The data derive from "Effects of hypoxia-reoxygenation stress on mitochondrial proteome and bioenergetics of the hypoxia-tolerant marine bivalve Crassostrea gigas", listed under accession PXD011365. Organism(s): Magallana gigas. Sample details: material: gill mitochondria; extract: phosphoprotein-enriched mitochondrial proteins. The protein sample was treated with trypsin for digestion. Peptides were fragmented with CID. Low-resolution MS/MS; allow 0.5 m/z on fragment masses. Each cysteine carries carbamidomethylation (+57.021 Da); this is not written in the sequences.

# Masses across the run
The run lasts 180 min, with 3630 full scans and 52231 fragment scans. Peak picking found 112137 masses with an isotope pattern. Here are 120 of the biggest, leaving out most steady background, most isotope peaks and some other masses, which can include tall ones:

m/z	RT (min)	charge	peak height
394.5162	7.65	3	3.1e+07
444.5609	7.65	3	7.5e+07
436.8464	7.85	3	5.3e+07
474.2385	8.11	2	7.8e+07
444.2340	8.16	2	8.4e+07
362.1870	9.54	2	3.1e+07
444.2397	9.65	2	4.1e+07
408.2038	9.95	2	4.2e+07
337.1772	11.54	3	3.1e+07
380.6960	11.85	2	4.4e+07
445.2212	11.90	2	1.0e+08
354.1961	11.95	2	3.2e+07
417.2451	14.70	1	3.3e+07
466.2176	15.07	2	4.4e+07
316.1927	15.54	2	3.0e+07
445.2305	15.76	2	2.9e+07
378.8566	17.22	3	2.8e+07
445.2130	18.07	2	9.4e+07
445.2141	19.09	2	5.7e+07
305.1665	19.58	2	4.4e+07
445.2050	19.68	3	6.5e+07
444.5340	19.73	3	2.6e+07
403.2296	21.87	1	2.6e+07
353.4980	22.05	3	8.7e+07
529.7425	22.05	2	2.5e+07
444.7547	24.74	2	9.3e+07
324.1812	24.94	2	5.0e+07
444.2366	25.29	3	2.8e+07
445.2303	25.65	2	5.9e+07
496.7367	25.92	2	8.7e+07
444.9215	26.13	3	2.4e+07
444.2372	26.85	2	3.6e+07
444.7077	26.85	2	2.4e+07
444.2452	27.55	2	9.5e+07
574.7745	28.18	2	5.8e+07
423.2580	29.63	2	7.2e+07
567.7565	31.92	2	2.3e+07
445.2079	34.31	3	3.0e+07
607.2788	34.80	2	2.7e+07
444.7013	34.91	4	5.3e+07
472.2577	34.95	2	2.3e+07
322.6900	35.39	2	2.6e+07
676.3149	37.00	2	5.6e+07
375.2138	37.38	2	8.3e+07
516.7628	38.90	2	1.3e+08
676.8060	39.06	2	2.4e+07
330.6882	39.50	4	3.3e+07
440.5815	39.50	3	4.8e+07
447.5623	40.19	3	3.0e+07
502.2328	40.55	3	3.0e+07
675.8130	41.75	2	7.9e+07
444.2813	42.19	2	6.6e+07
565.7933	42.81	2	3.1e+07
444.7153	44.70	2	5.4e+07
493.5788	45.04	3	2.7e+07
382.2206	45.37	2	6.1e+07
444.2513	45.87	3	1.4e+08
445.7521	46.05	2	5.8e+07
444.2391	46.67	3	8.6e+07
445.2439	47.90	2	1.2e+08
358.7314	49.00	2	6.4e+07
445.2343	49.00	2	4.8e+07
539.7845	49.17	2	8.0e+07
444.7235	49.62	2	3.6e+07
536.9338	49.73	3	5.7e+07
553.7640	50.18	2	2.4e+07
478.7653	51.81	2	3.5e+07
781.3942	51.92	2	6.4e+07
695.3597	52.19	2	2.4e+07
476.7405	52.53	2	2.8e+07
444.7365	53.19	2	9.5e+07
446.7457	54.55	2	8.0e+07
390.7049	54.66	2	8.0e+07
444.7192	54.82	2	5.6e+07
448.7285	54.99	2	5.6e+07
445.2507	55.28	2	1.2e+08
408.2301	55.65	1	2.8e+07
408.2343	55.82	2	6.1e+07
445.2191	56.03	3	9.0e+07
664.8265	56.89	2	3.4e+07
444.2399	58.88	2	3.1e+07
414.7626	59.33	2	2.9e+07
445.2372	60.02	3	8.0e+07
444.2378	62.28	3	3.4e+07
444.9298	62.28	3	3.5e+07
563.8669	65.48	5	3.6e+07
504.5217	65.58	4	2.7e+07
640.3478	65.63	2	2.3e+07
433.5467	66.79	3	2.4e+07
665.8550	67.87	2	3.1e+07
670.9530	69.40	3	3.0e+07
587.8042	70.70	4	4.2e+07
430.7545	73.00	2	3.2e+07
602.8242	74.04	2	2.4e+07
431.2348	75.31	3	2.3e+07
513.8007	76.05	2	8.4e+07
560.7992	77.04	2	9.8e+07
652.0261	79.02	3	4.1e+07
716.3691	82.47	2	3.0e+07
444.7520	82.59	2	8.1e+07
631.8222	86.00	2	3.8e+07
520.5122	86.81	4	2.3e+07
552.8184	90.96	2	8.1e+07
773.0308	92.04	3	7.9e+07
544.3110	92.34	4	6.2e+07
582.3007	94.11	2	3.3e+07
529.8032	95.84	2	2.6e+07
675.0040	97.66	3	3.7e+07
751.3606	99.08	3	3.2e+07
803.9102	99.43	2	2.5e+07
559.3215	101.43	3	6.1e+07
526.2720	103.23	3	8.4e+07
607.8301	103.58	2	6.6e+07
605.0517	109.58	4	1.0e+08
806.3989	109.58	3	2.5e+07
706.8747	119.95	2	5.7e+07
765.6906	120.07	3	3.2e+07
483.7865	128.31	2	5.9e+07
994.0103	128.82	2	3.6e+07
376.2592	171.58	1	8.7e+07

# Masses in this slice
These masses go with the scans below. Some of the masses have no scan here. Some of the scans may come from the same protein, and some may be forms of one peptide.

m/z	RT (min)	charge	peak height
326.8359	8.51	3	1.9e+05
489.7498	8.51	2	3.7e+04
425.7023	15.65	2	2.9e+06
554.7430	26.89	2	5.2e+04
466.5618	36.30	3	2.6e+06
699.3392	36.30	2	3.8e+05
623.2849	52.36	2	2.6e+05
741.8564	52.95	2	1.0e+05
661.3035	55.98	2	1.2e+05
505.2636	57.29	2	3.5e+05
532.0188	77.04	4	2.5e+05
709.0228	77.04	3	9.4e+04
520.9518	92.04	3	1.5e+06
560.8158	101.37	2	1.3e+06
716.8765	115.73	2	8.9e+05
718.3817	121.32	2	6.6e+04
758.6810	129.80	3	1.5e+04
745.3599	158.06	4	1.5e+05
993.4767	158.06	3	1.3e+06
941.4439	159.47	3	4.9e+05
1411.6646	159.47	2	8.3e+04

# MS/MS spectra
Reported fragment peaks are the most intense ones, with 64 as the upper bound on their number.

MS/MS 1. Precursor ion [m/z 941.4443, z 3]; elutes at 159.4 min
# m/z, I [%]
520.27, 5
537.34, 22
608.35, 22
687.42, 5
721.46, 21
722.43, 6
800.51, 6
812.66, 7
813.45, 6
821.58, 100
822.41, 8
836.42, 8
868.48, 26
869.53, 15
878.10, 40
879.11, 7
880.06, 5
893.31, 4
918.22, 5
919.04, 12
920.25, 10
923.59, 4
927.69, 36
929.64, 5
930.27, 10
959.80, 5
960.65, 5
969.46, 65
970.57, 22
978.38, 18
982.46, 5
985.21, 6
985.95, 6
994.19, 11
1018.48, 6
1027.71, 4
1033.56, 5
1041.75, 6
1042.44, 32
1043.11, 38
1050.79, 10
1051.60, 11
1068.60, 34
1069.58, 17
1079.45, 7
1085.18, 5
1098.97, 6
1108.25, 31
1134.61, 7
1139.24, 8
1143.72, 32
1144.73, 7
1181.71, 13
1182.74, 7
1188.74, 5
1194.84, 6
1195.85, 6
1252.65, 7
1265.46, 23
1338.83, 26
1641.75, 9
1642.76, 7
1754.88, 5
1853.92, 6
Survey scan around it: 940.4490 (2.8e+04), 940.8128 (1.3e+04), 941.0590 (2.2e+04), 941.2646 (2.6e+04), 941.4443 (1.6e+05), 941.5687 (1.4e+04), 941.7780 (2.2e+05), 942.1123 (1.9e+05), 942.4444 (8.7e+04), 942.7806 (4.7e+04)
Peptide call: STNGDTFLGGEDFDNALVTFLANEFK, firm, 99%
Protein: Stress-70 protein, mitochondrial (CGI_10016162, K1P9D0, Magallana gigas)
Marked peaks:
mz,ion
520.27,y4-NH3
537.34,y4
608.35,y5
721.46,y6
722.43,y6 isotope
821.58,b16++
836.42,b8
868.48,y7
869.53,y7 isotope
878.10,b17++
893.31,b9
927.69,b18++
969.46,y8
970.57,y8 isotope
978.38,b19++
985.21,y18-H2O++
994.19,y18++
1041.75,y19-H2O++
1042.44,b20-H2O++
1050.79,y19++
1051.60,b20++ or y9-NH3
1068.60,y9
1069.58,y9 isotope
1079.45,b11
1098.97,b21-H2O++
1108.25,b21++
1134.61,b22-H2O++
1143.72,b22++
1181.71,y10
1182.74,y10 isotope
1252.65,y11
1265.46,b24++
1338.83,b25++
1641.75,b16
1642.76,b16 isotope
1754.88,b17
1853.92,b18

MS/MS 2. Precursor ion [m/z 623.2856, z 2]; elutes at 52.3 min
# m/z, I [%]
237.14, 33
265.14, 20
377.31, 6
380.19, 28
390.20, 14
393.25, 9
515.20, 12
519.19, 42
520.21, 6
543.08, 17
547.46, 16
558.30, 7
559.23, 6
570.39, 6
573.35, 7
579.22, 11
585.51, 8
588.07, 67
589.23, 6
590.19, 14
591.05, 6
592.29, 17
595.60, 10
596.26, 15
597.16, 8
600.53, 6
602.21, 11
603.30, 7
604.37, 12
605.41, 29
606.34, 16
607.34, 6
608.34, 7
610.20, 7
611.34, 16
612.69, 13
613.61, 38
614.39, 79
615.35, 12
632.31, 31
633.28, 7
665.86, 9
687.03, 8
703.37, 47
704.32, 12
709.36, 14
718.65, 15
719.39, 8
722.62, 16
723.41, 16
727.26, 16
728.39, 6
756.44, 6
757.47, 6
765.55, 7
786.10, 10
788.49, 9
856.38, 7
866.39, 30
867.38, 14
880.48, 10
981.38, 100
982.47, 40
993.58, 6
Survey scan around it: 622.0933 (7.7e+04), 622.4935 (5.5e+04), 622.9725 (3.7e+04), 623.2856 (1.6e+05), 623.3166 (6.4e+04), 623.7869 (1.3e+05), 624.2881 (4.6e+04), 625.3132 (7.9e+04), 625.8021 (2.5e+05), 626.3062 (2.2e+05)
Peptide call: TYDYAIENEK, firm, 99%
Protein: FBA domain-containing protein (A0A8W8M235, Magallana gigas)
Marked peaks:
mz,ion
237.14,a2
265.14,b2
380.19,b3
390.20,y3
515.20,a4
519.19,y4
520.21,y4 isotope
543.08,b4
596.26,b5-H2O
597.16,b5-H2O isotope
614.39,prec-H2O++
632.31,y5
633.28,y5 isotope
703.37,y6
704.32,y6 isotope
709.36,b6-H2O
727.26,b6
728.39,b6 isotope
856.38,b7
866.39,y7
867.38,y7 isotope
981.38,y8
982.47,y8 isotope

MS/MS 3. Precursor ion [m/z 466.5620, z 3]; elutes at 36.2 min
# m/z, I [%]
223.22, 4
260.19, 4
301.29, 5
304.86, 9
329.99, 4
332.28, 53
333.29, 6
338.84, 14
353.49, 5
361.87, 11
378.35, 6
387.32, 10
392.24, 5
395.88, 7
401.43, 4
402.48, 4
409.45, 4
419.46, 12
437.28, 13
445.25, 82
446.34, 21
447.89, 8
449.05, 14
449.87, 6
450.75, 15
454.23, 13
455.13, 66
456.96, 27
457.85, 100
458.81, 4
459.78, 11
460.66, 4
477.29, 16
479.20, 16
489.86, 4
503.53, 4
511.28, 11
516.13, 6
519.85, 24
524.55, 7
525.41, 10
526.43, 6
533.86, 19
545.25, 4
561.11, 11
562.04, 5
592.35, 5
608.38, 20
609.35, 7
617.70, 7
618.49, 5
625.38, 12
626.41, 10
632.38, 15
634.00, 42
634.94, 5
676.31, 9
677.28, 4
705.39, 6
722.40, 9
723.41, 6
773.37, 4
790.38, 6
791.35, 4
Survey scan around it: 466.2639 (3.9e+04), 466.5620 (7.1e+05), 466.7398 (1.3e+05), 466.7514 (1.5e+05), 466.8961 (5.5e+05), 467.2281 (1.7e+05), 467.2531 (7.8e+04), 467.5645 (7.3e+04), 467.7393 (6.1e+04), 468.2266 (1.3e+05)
Peptide call: MKETADNYLGQK, firm, 99%
Protein: Stress-70 protein, mitochondrial (CGI_10016162, K1P9D0, Magallana gigas)
Marked peaks:
mz,ion
260.19,b2
304.86,y5++
332.28,y3
338.84,b6++
361.87,y6++
419.46,y7++
445.25,y4
446.34,y4 isotope
455.13,y8++
477.29,b8++
533.86,b9++
608.38,y5
609.35,y5 isotope
634.00,y11++
676.31,b6
677.28,b6 isotope
722.40,y6
790.38,b7
791.35,b7 isotope

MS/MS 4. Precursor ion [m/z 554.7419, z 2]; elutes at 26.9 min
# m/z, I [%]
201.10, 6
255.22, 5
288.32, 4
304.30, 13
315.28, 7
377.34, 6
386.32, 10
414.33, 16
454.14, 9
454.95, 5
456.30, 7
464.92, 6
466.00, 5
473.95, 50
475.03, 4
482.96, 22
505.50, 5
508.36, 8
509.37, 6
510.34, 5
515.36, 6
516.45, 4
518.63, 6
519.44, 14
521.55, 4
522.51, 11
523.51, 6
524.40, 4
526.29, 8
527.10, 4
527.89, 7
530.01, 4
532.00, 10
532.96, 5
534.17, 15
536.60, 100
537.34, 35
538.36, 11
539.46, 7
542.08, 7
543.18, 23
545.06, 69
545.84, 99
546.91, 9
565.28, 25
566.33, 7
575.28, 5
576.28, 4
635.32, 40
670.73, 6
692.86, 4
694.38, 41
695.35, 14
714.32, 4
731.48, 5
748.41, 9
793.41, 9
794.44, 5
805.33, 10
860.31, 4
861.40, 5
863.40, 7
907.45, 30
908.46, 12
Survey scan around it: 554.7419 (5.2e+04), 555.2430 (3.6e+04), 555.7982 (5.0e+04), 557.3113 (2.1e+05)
Peptide call: GSTDITDDER, firm, 99%
Protein: UNC93-like protein MFSD11 (A0A8W8MJ10, Magallana gigas)
Marked peaks:
mz,ion
304.30,y2
456.30,b5-H2O
473.95,y8-H2O++ or b5
482.96,y8++
534.17,y4
545.84,prec-H2O++
575.28,b6
635.32,y5
748.41,y6
805.33,b8
863.40,y7

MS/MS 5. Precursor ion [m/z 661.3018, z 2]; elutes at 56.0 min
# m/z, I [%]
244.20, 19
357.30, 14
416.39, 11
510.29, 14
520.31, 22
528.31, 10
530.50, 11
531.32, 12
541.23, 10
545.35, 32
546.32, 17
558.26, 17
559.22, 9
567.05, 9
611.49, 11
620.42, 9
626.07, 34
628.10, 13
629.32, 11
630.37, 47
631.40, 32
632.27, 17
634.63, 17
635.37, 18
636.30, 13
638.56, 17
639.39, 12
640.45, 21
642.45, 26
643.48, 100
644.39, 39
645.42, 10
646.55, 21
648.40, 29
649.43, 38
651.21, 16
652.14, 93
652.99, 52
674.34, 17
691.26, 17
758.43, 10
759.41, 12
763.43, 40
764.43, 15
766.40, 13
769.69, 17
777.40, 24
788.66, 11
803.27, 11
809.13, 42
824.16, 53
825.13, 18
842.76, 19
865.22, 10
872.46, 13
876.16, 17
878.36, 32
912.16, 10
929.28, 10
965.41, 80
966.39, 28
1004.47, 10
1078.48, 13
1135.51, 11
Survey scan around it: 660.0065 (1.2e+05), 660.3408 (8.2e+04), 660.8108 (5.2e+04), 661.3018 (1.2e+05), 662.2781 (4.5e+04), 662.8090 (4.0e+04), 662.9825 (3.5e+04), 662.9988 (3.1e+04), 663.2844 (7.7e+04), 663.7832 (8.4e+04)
Peptide call: WGISTEQSDNGK, firm, 99%
Protein: FBA domain-containing protein (A0A8W8M235, Magallana gigas)
Marked peaks:
mz,ion
244.20,b2
357.30,b3
520.31,y5
545.35,b5
648.40,y6
652.14,prec-H2O++
674.34,b6
759.41,y7-H2O
777.40,y7
872.46,b8-NH3
878.36,y8
965.41,y9
966.39,y9 isotope
1004.47,b9
1078.48,y10
1135.51,y11

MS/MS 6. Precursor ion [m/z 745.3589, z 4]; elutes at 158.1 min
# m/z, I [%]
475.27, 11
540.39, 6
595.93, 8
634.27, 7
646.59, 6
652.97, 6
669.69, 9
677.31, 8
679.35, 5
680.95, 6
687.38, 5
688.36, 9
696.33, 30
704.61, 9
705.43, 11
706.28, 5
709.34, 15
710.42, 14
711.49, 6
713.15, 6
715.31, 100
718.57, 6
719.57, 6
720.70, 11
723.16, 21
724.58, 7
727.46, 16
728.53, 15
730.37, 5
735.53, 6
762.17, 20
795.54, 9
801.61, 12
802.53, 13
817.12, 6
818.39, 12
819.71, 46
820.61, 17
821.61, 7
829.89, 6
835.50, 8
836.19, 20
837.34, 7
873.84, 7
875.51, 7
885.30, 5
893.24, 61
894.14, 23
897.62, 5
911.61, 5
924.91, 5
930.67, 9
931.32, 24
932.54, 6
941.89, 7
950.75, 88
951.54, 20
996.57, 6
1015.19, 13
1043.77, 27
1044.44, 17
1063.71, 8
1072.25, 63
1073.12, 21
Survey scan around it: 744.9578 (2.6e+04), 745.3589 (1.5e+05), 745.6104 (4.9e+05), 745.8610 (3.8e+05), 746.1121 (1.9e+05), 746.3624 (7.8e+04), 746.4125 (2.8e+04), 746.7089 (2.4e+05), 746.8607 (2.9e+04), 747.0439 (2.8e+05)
Peptide call: STNGDTFLGGEDFDNALVTFLANEFKR, firm, 99%
Protein: Stress-70 protein, mitochondrial (CGI_10016162, K1P9D0, Magallana gigas)
Marked peaks:
mz,ion
715.31,y19+++
723.16,b7
762.17,y13++
819.71,y14++
836.19,b8
837.34,b8 isotope
893.24,b9 or y15++
950.75,y16++
1015.19,y17++
1043.77,y18++
1072.25,y19++

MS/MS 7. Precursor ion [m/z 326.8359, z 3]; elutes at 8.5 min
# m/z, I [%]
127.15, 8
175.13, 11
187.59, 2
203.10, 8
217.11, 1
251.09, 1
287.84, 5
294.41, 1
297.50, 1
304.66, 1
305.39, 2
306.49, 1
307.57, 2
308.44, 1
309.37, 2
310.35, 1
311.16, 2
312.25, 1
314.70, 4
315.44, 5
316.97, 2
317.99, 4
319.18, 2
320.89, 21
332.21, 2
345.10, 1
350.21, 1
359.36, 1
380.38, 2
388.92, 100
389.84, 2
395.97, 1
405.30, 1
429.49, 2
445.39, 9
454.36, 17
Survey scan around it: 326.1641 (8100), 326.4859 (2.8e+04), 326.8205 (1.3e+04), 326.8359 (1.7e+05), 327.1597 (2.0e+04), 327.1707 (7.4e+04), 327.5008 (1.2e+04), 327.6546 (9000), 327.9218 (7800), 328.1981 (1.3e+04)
Peptide call: AMSDAEVKK, firm, 99%
Protein: Stress-70 protein, mitochondrial (CGI_10016162, K1P9D0, Magallana gigas)
Marked peaks:
mz,ion
175.13,a2
203.10,b2 or b4++
287.84,y5++
320.89,prec-H2O+++
388.92,y7++
445.39,y8-H2O++
454.36,y8++

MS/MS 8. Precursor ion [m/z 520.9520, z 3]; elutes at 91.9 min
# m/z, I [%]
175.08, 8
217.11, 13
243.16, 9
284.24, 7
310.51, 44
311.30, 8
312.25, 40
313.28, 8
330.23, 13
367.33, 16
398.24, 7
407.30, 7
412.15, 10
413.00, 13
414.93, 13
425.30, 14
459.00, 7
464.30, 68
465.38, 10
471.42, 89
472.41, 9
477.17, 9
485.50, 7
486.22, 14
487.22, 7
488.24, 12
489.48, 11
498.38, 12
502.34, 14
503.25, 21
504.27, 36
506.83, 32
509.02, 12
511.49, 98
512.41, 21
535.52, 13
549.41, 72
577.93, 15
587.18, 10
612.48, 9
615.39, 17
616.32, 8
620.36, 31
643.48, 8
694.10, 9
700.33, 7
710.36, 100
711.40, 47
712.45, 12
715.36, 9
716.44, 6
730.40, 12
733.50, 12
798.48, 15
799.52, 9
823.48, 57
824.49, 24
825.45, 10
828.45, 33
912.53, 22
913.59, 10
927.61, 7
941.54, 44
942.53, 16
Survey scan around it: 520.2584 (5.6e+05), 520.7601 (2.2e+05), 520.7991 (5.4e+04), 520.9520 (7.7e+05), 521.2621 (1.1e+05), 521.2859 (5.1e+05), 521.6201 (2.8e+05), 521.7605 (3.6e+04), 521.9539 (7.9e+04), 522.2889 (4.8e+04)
Peptide call: KSDIGDVILVGGMTR, firm, 99%
Protein: Stress-70 protein, mitochondrial (CGI_10016162, K1P9D0, Magallana gigas)
Marked peaks:
mz,ion
175.08,y1
367.33,y7++
407.30,y3
414.93,b8++ or y8-H2O++
464.30,y4
465.38,y4 isotope
471.42,b9++
503.25,y5-H2O
549.41,b11++
577.93,b12++
620.36,y6
643.48,b13++
694.10,b14++
715.36,b7
733.50,y7
828.45,b8
927.61,y9-H2O
941.54,b9
942.53,b9 isotope

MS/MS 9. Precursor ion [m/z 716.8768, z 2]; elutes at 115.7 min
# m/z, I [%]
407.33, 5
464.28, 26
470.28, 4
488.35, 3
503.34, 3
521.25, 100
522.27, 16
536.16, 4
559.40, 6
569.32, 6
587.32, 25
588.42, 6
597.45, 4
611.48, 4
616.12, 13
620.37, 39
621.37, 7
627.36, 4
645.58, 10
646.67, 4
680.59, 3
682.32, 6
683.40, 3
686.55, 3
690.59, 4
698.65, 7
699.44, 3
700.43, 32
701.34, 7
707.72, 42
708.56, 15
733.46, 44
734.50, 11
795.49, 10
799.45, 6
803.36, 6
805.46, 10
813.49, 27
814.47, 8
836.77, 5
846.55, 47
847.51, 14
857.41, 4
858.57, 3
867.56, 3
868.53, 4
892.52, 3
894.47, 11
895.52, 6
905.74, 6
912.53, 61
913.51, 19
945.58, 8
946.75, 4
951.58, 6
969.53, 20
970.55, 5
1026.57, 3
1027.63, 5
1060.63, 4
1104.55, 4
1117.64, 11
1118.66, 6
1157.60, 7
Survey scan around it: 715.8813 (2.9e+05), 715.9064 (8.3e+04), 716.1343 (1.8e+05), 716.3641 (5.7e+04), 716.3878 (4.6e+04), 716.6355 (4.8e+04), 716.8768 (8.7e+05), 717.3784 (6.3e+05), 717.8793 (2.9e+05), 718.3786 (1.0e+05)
Against scan 8, this peptide measures about 128.10 Da lighter. Shared peaks include scan 8's y3, y4, y6 and y7. Shifted by that mass: scan 8's b7 to 587.32 (b6 here), b8 to 700.43 (b7 here), b9 to 813.49 (b8 here).
Peptide call: SDIGDVILVGGMTR, firm, 99%
Protein: Stress-70 protein, mitochondrial (CGI_10016162, K1P9D0, Magallana gigas)
Marked peaks:
mz,ion
407.33,y3
464.28,y4
470.28,b5-H2O
488.35,b5
503.34,y5-H2O
521.25,y5
522.27,y5 isotope
569.32,b6-H2O
587.32,b6
588.42,b6 isotope
616.12,y12++
620.37,y6
621.37,y6 isotope
682.32,b7-H2O
683.40,b7-H2O isotope
700.43,b7
701.34,b7 isotope
707.72,prec-H2O++
733.46,y7
734.50,y7 isotope
795.49,b8-H2O
813.49,b8
814.47,b8 isotope
846.55,y8
847.51,y8 isotope
894.47,b9-H2O
895.52,b9-H2O isotope
912.53,b9
913.51,b9 isotope
945.58,y9
946.75,y9 isotope
951.58,b10-H2O
969.53,b10
970.55,b10 isotope
1026.57,b11
1060.63,y10
1117.64,y11
1118.66,y11 isotope
1157.60,b12

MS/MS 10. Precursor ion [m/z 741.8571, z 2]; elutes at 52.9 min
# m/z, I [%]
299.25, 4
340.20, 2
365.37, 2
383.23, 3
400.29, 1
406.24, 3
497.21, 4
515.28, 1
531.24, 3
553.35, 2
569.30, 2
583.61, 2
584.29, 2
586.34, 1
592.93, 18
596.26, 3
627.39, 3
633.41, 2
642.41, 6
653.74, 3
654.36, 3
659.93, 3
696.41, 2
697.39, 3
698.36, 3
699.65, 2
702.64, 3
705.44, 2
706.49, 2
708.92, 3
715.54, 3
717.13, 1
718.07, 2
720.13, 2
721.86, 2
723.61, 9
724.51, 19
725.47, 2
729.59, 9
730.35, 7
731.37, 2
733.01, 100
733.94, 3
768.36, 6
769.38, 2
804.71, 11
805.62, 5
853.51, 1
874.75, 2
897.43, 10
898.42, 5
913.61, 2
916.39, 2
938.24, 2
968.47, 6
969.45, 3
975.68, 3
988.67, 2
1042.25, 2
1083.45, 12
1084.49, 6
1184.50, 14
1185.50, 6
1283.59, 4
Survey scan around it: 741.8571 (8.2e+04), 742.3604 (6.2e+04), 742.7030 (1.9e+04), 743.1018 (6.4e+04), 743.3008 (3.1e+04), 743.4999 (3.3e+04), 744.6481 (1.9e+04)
Peptide call: QAVTN[Deamidated]AENTFSATK, firm, 99%
Protein: Stress-70 protein, mitochondrial (CGI_10016162, K1P9D0, Magallana gigas)
Marked peaks:
mz,ion
299.25,b3
383.23,b4-NH3
406.24,y4
497.21,b5-H2O
553.35,y5
592.93,y11++
642.41,y12++
654.36,y6
697.39,b7-H2O
698.36,b7-NH3
733.01,prec-H2O++
768.36,y7
769.38,y7 isotope
897.43,y8
898.42,y8 isotope
968.47,y9
969.45,y9 isotope
1083.45,y10
1084.49,y10 isotope
1184.50,y11
1185.50,y11 isotope
1283.59,y12

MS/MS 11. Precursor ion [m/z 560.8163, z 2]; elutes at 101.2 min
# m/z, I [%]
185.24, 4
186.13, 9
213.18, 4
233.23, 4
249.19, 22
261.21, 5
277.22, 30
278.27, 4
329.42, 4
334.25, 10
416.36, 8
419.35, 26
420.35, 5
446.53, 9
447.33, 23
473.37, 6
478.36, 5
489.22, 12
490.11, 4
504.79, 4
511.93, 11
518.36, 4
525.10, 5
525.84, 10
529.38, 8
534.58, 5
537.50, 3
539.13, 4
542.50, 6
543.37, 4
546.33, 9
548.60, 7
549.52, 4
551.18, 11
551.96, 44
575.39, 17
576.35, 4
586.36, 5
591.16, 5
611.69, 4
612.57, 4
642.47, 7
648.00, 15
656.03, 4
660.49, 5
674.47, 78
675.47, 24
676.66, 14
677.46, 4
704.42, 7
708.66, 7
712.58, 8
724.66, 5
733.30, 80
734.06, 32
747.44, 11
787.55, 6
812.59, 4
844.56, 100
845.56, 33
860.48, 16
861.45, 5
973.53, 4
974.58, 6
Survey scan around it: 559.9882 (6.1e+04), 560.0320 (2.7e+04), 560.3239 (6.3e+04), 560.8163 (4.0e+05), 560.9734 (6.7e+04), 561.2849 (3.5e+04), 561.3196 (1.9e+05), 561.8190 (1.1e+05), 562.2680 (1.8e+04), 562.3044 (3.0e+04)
Peptide call: FEGIVESLVK, firm, 99%
Protein: Stress-70 protein, mitochondrial (CGI_10016162, K1P9D0, Magallana gigas)
Marked peaks:
mz,ion
249.19,a2
277.22,b2
334.25,b3
419.35,a4
446.53,y4
447.33,b4
518.36,a5
546.33,b5
551.96,prec-H2O++
575.39,y5
576.35,y5 isotope
674.47,y6
675.47,b6
676.66,b6 isotope
787.55,y7
844.56,y8
845.56,y8 isotope
974.58,b9

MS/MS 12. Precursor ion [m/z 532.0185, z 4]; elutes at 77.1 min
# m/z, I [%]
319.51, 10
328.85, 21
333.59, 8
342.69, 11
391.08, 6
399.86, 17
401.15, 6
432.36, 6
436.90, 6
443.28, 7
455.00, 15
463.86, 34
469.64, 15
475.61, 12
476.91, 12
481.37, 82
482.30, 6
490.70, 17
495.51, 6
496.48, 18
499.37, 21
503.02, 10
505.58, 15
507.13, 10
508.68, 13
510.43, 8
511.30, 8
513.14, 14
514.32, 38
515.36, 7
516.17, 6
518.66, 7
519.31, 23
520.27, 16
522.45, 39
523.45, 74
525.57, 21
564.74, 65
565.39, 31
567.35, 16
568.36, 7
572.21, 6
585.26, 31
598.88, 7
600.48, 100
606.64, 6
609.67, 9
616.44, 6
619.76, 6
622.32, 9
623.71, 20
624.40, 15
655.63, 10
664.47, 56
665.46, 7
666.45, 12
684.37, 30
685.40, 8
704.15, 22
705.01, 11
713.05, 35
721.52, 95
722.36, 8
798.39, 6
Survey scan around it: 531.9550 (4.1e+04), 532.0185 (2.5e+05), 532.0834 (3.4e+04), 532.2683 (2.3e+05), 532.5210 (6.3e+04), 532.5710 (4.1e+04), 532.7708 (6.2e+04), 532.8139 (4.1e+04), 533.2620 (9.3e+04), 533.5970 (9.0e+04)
Peptide call: ERVEAVNQADAIIHDTESK, firm, 99%
Protein: Stress-70 protein, mitochondrial (CGI_10016162, K1P9D0, Magallana gigas)
Marked peaks:
mz,ion
342.69,b6++
399.86,b7++
463.86,b8++
481.37,y13+++
499.37,b9++
514.32,b4
515.36,b4 isotope
564.74,y10++
567.35,b5-H2O
568.36,b5-H2O isotope
585.26,b5
600.48,y11++
664.47,y12++
684.37,b6
685.40,b6 isotope
721.52,y13++
798.39,b7

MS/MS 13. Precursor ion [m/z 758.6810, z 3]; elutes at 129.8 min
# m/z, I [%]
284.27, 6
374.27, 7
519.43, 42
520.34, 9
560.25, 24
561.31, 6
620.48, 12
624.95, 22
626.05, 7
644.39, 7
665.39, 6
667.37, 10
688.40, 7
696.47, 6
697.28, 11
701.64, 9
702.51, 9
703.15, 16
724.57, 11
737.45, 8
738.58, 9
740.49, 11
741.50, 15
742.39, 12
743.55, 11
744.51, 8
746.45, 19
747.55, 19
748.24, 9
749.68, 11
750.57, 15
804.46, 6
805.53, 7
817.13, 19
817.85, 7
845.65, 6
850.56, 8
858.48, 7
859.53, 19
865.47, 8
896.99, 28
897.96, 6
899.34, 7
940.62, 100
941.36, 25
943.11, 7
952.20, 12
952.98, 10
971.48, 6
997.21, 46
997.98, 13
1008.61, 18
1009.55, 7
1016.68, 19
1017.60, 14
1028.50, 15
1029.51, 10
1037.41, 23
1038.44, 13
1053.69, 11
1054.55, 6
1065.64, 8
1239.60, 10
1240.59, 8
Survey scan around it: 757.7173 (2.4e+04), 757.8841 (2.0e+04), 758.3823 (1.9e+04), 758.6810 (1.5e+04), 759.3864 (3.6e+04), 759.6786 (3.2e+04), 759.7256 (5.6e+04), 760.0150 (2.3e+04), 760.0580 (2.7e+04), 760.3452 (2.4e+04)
Peptide call: unassigned

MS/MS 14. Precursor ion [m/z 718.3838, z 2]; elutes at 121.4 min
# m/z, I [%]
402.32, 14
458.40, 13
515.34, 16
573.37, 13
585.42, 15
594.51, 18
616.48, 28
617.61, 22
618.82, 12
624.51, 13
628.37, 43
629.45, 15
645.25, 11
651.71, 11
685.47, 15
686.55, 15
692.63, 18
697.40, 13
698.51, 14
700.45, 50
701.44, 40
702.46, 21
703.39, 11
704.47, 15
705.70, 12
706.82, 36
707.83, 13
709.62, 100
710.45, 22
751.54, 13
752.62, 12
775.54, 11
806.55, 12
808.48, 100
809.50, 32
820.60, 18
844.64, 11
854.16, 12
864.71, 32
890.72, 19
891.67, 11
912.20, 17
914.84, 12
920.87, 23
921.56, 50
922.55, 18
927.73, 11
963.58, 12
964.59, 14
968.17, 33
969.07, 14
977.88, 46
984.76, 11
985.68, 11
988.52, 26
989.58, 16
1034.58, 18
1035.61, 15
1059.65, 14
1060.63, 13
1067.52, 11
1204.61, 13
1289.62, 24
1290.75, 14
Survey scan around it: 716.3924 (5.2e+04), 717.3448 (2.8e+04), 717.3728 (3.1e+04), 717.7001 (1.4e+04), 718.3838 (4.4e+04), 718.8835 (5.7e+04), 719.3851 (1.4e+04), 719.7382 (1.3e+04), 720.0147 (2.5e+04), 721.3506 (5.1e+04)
Peptide call: SWQILGDYNLVK, firm, 99%
Protein: FBA domain-containing protein (A0A8W8M235, Magallana gigas)
Marked peaks:
mz,ion
402.32,b3
515.34,b4
628.37,b5
629.45,b5 isotope
685.47,b6
709.62,prec-H2O++
751.54,y6
808.48,y7
809.50,y7 isotope
921.56,y8
922.55,y8 isotope
963.58,b8
1034.58,y9
1035.61,y9 isotope
1289.62,b11
1290.75,b11 isotope

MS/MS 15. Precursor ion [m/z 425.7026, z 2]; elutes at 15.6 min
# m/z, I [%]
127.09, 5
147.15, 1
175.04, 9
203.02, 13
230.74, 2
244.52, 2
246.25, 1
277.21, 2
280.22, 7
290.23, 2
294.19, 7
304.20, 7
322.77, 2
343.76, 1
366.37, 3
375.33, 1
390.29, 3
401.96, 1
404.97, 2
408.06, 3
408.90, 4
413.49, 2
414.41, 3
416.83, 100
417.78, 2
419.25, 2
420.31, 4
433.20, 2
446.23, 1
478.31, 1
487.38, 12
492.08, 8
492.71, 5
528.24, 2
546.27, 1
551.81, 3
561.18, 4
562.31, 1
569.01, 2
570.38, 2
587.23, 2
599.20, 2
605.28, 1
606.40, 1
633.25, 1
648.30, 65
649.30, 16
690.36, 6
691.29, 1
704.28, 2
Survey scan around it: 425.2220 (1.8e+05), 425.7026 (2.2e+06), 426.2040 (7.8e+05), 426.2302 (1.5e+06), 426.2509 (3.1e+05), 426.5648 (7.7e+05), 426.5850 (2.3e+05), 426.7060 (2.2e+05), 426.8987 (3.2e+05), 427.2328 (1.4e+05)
Peptide call: AMSDAEVK, firm, 99%
Protein: Stress-70 protein, mitochondrial (CGI_10016162, K1P9D0, Magallana gigas)
Marked peaks:
mz,ion
175.04,a2
203.02,b2
390.29,y7++
404.97,b4
416.83,prec-H2O++
561.18,y5
562.31,y5 isotope
648.30,y6
649.30,y6 isotope
704.28,b7

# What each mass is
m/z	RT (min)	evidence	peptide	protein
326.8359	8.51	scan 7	AMSDAEVKK	Stress-70 protein, mitochondrial (K1P9D0)
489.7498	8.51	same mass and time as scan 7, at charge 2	AMSDAEVKK	Stress-70 protein, mitochondrial (K1P9D0)
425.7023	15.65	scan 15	AMSDAEVK	Stress-70 protein, mitochondrial (K1P9D0)
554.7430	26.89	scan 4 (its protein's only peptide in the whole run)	GSTDITDDER	UNC93-like protein MFSD11 (A0A8W8MJ10) (rests on one peptide)
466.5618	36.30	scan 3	MKETADNYLGQK	Stress-70 protein, mitochondrial (K1P9D0)
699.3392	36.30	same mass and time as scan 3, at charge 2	MKETADNYLGQK	Stress-70 protein, mitochondrial (K1P9D0)
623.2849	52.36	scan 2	TYDYAIENEK	FBA domain-containing protein (A0A8W8M235)
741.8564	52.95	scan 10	QAVTN[Deamidated]AENTFSATK	Stress-70 protein, mitochondrial (K1P9D0)
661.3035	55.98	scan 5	WGISTEQSDNGK	FBA domain-containing protein (A0A8W8M235)
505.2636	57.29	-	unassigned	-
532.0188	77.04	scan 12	ERVEAVNQADAIIHDTESK	Stress-70 protein, mitochondrial (K1P9D0)
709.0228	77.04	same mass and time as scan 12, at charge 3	ERVEAVNQADAIIHDTESK	Stress-70 protein, mitochondrial (K1P9D0)
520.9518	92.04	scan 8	KSDIGDVILVGGMTR	Stress-70 protein, mitochondrial (K1P9D0)
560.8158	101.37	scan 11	FEGIVESLVK	Stress-70 protein, mitochondrial (K1P9D0)
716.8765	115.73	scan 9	SDIGDVILVGGMTR	Stress-70 protein, mitochondrial (K1P9D0)
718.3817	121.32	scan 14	SWQILGDYNLVK	FBA domain-containing protein (A0A8W8M235)
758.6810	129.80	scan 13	unassigned	-
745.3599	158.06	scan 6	STNGDTFLGGEDFDNALVTFLANEFKR	Stress-70 protein, mitochondrial (K1P9D0)
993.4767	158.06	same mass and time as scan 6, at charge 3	STNGDTFLGGEDFDNALVTFLANEFKR	Stress-70 protein, mitochondrial (K1P9D0)
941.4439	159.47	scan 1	STNGDTFLGGEDFDNALVTFLANEFK	Stress-70 protein, mitochondrial (K1P9D0)
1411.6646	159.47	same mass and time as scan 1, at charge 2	STNGDTFLGGEDFDNALVTFLANEFK	Stress-70 protein, mitochondrial (K1P9D0)

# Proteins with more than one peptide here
- Scans 1, 3, 6, 7, 8, 9, 10, 11, 12 and 15: 10 peptides of Stress-70 protein, mitochondrial (CGI_10016162, K1P9D0, Magallana gigas). These scans cover residues 124-137, 190-201, 282-308, 367-376, 385-407 and 593-611 of its 703 residues.
- Scans 2, 5 and 14: 3 peptides of FBA domain-containing protein (A0A8W8M235, Magallana gigas). These scans cover residues 1293-1304, 1344-1353 and 1897-1908 of its 2209 residues.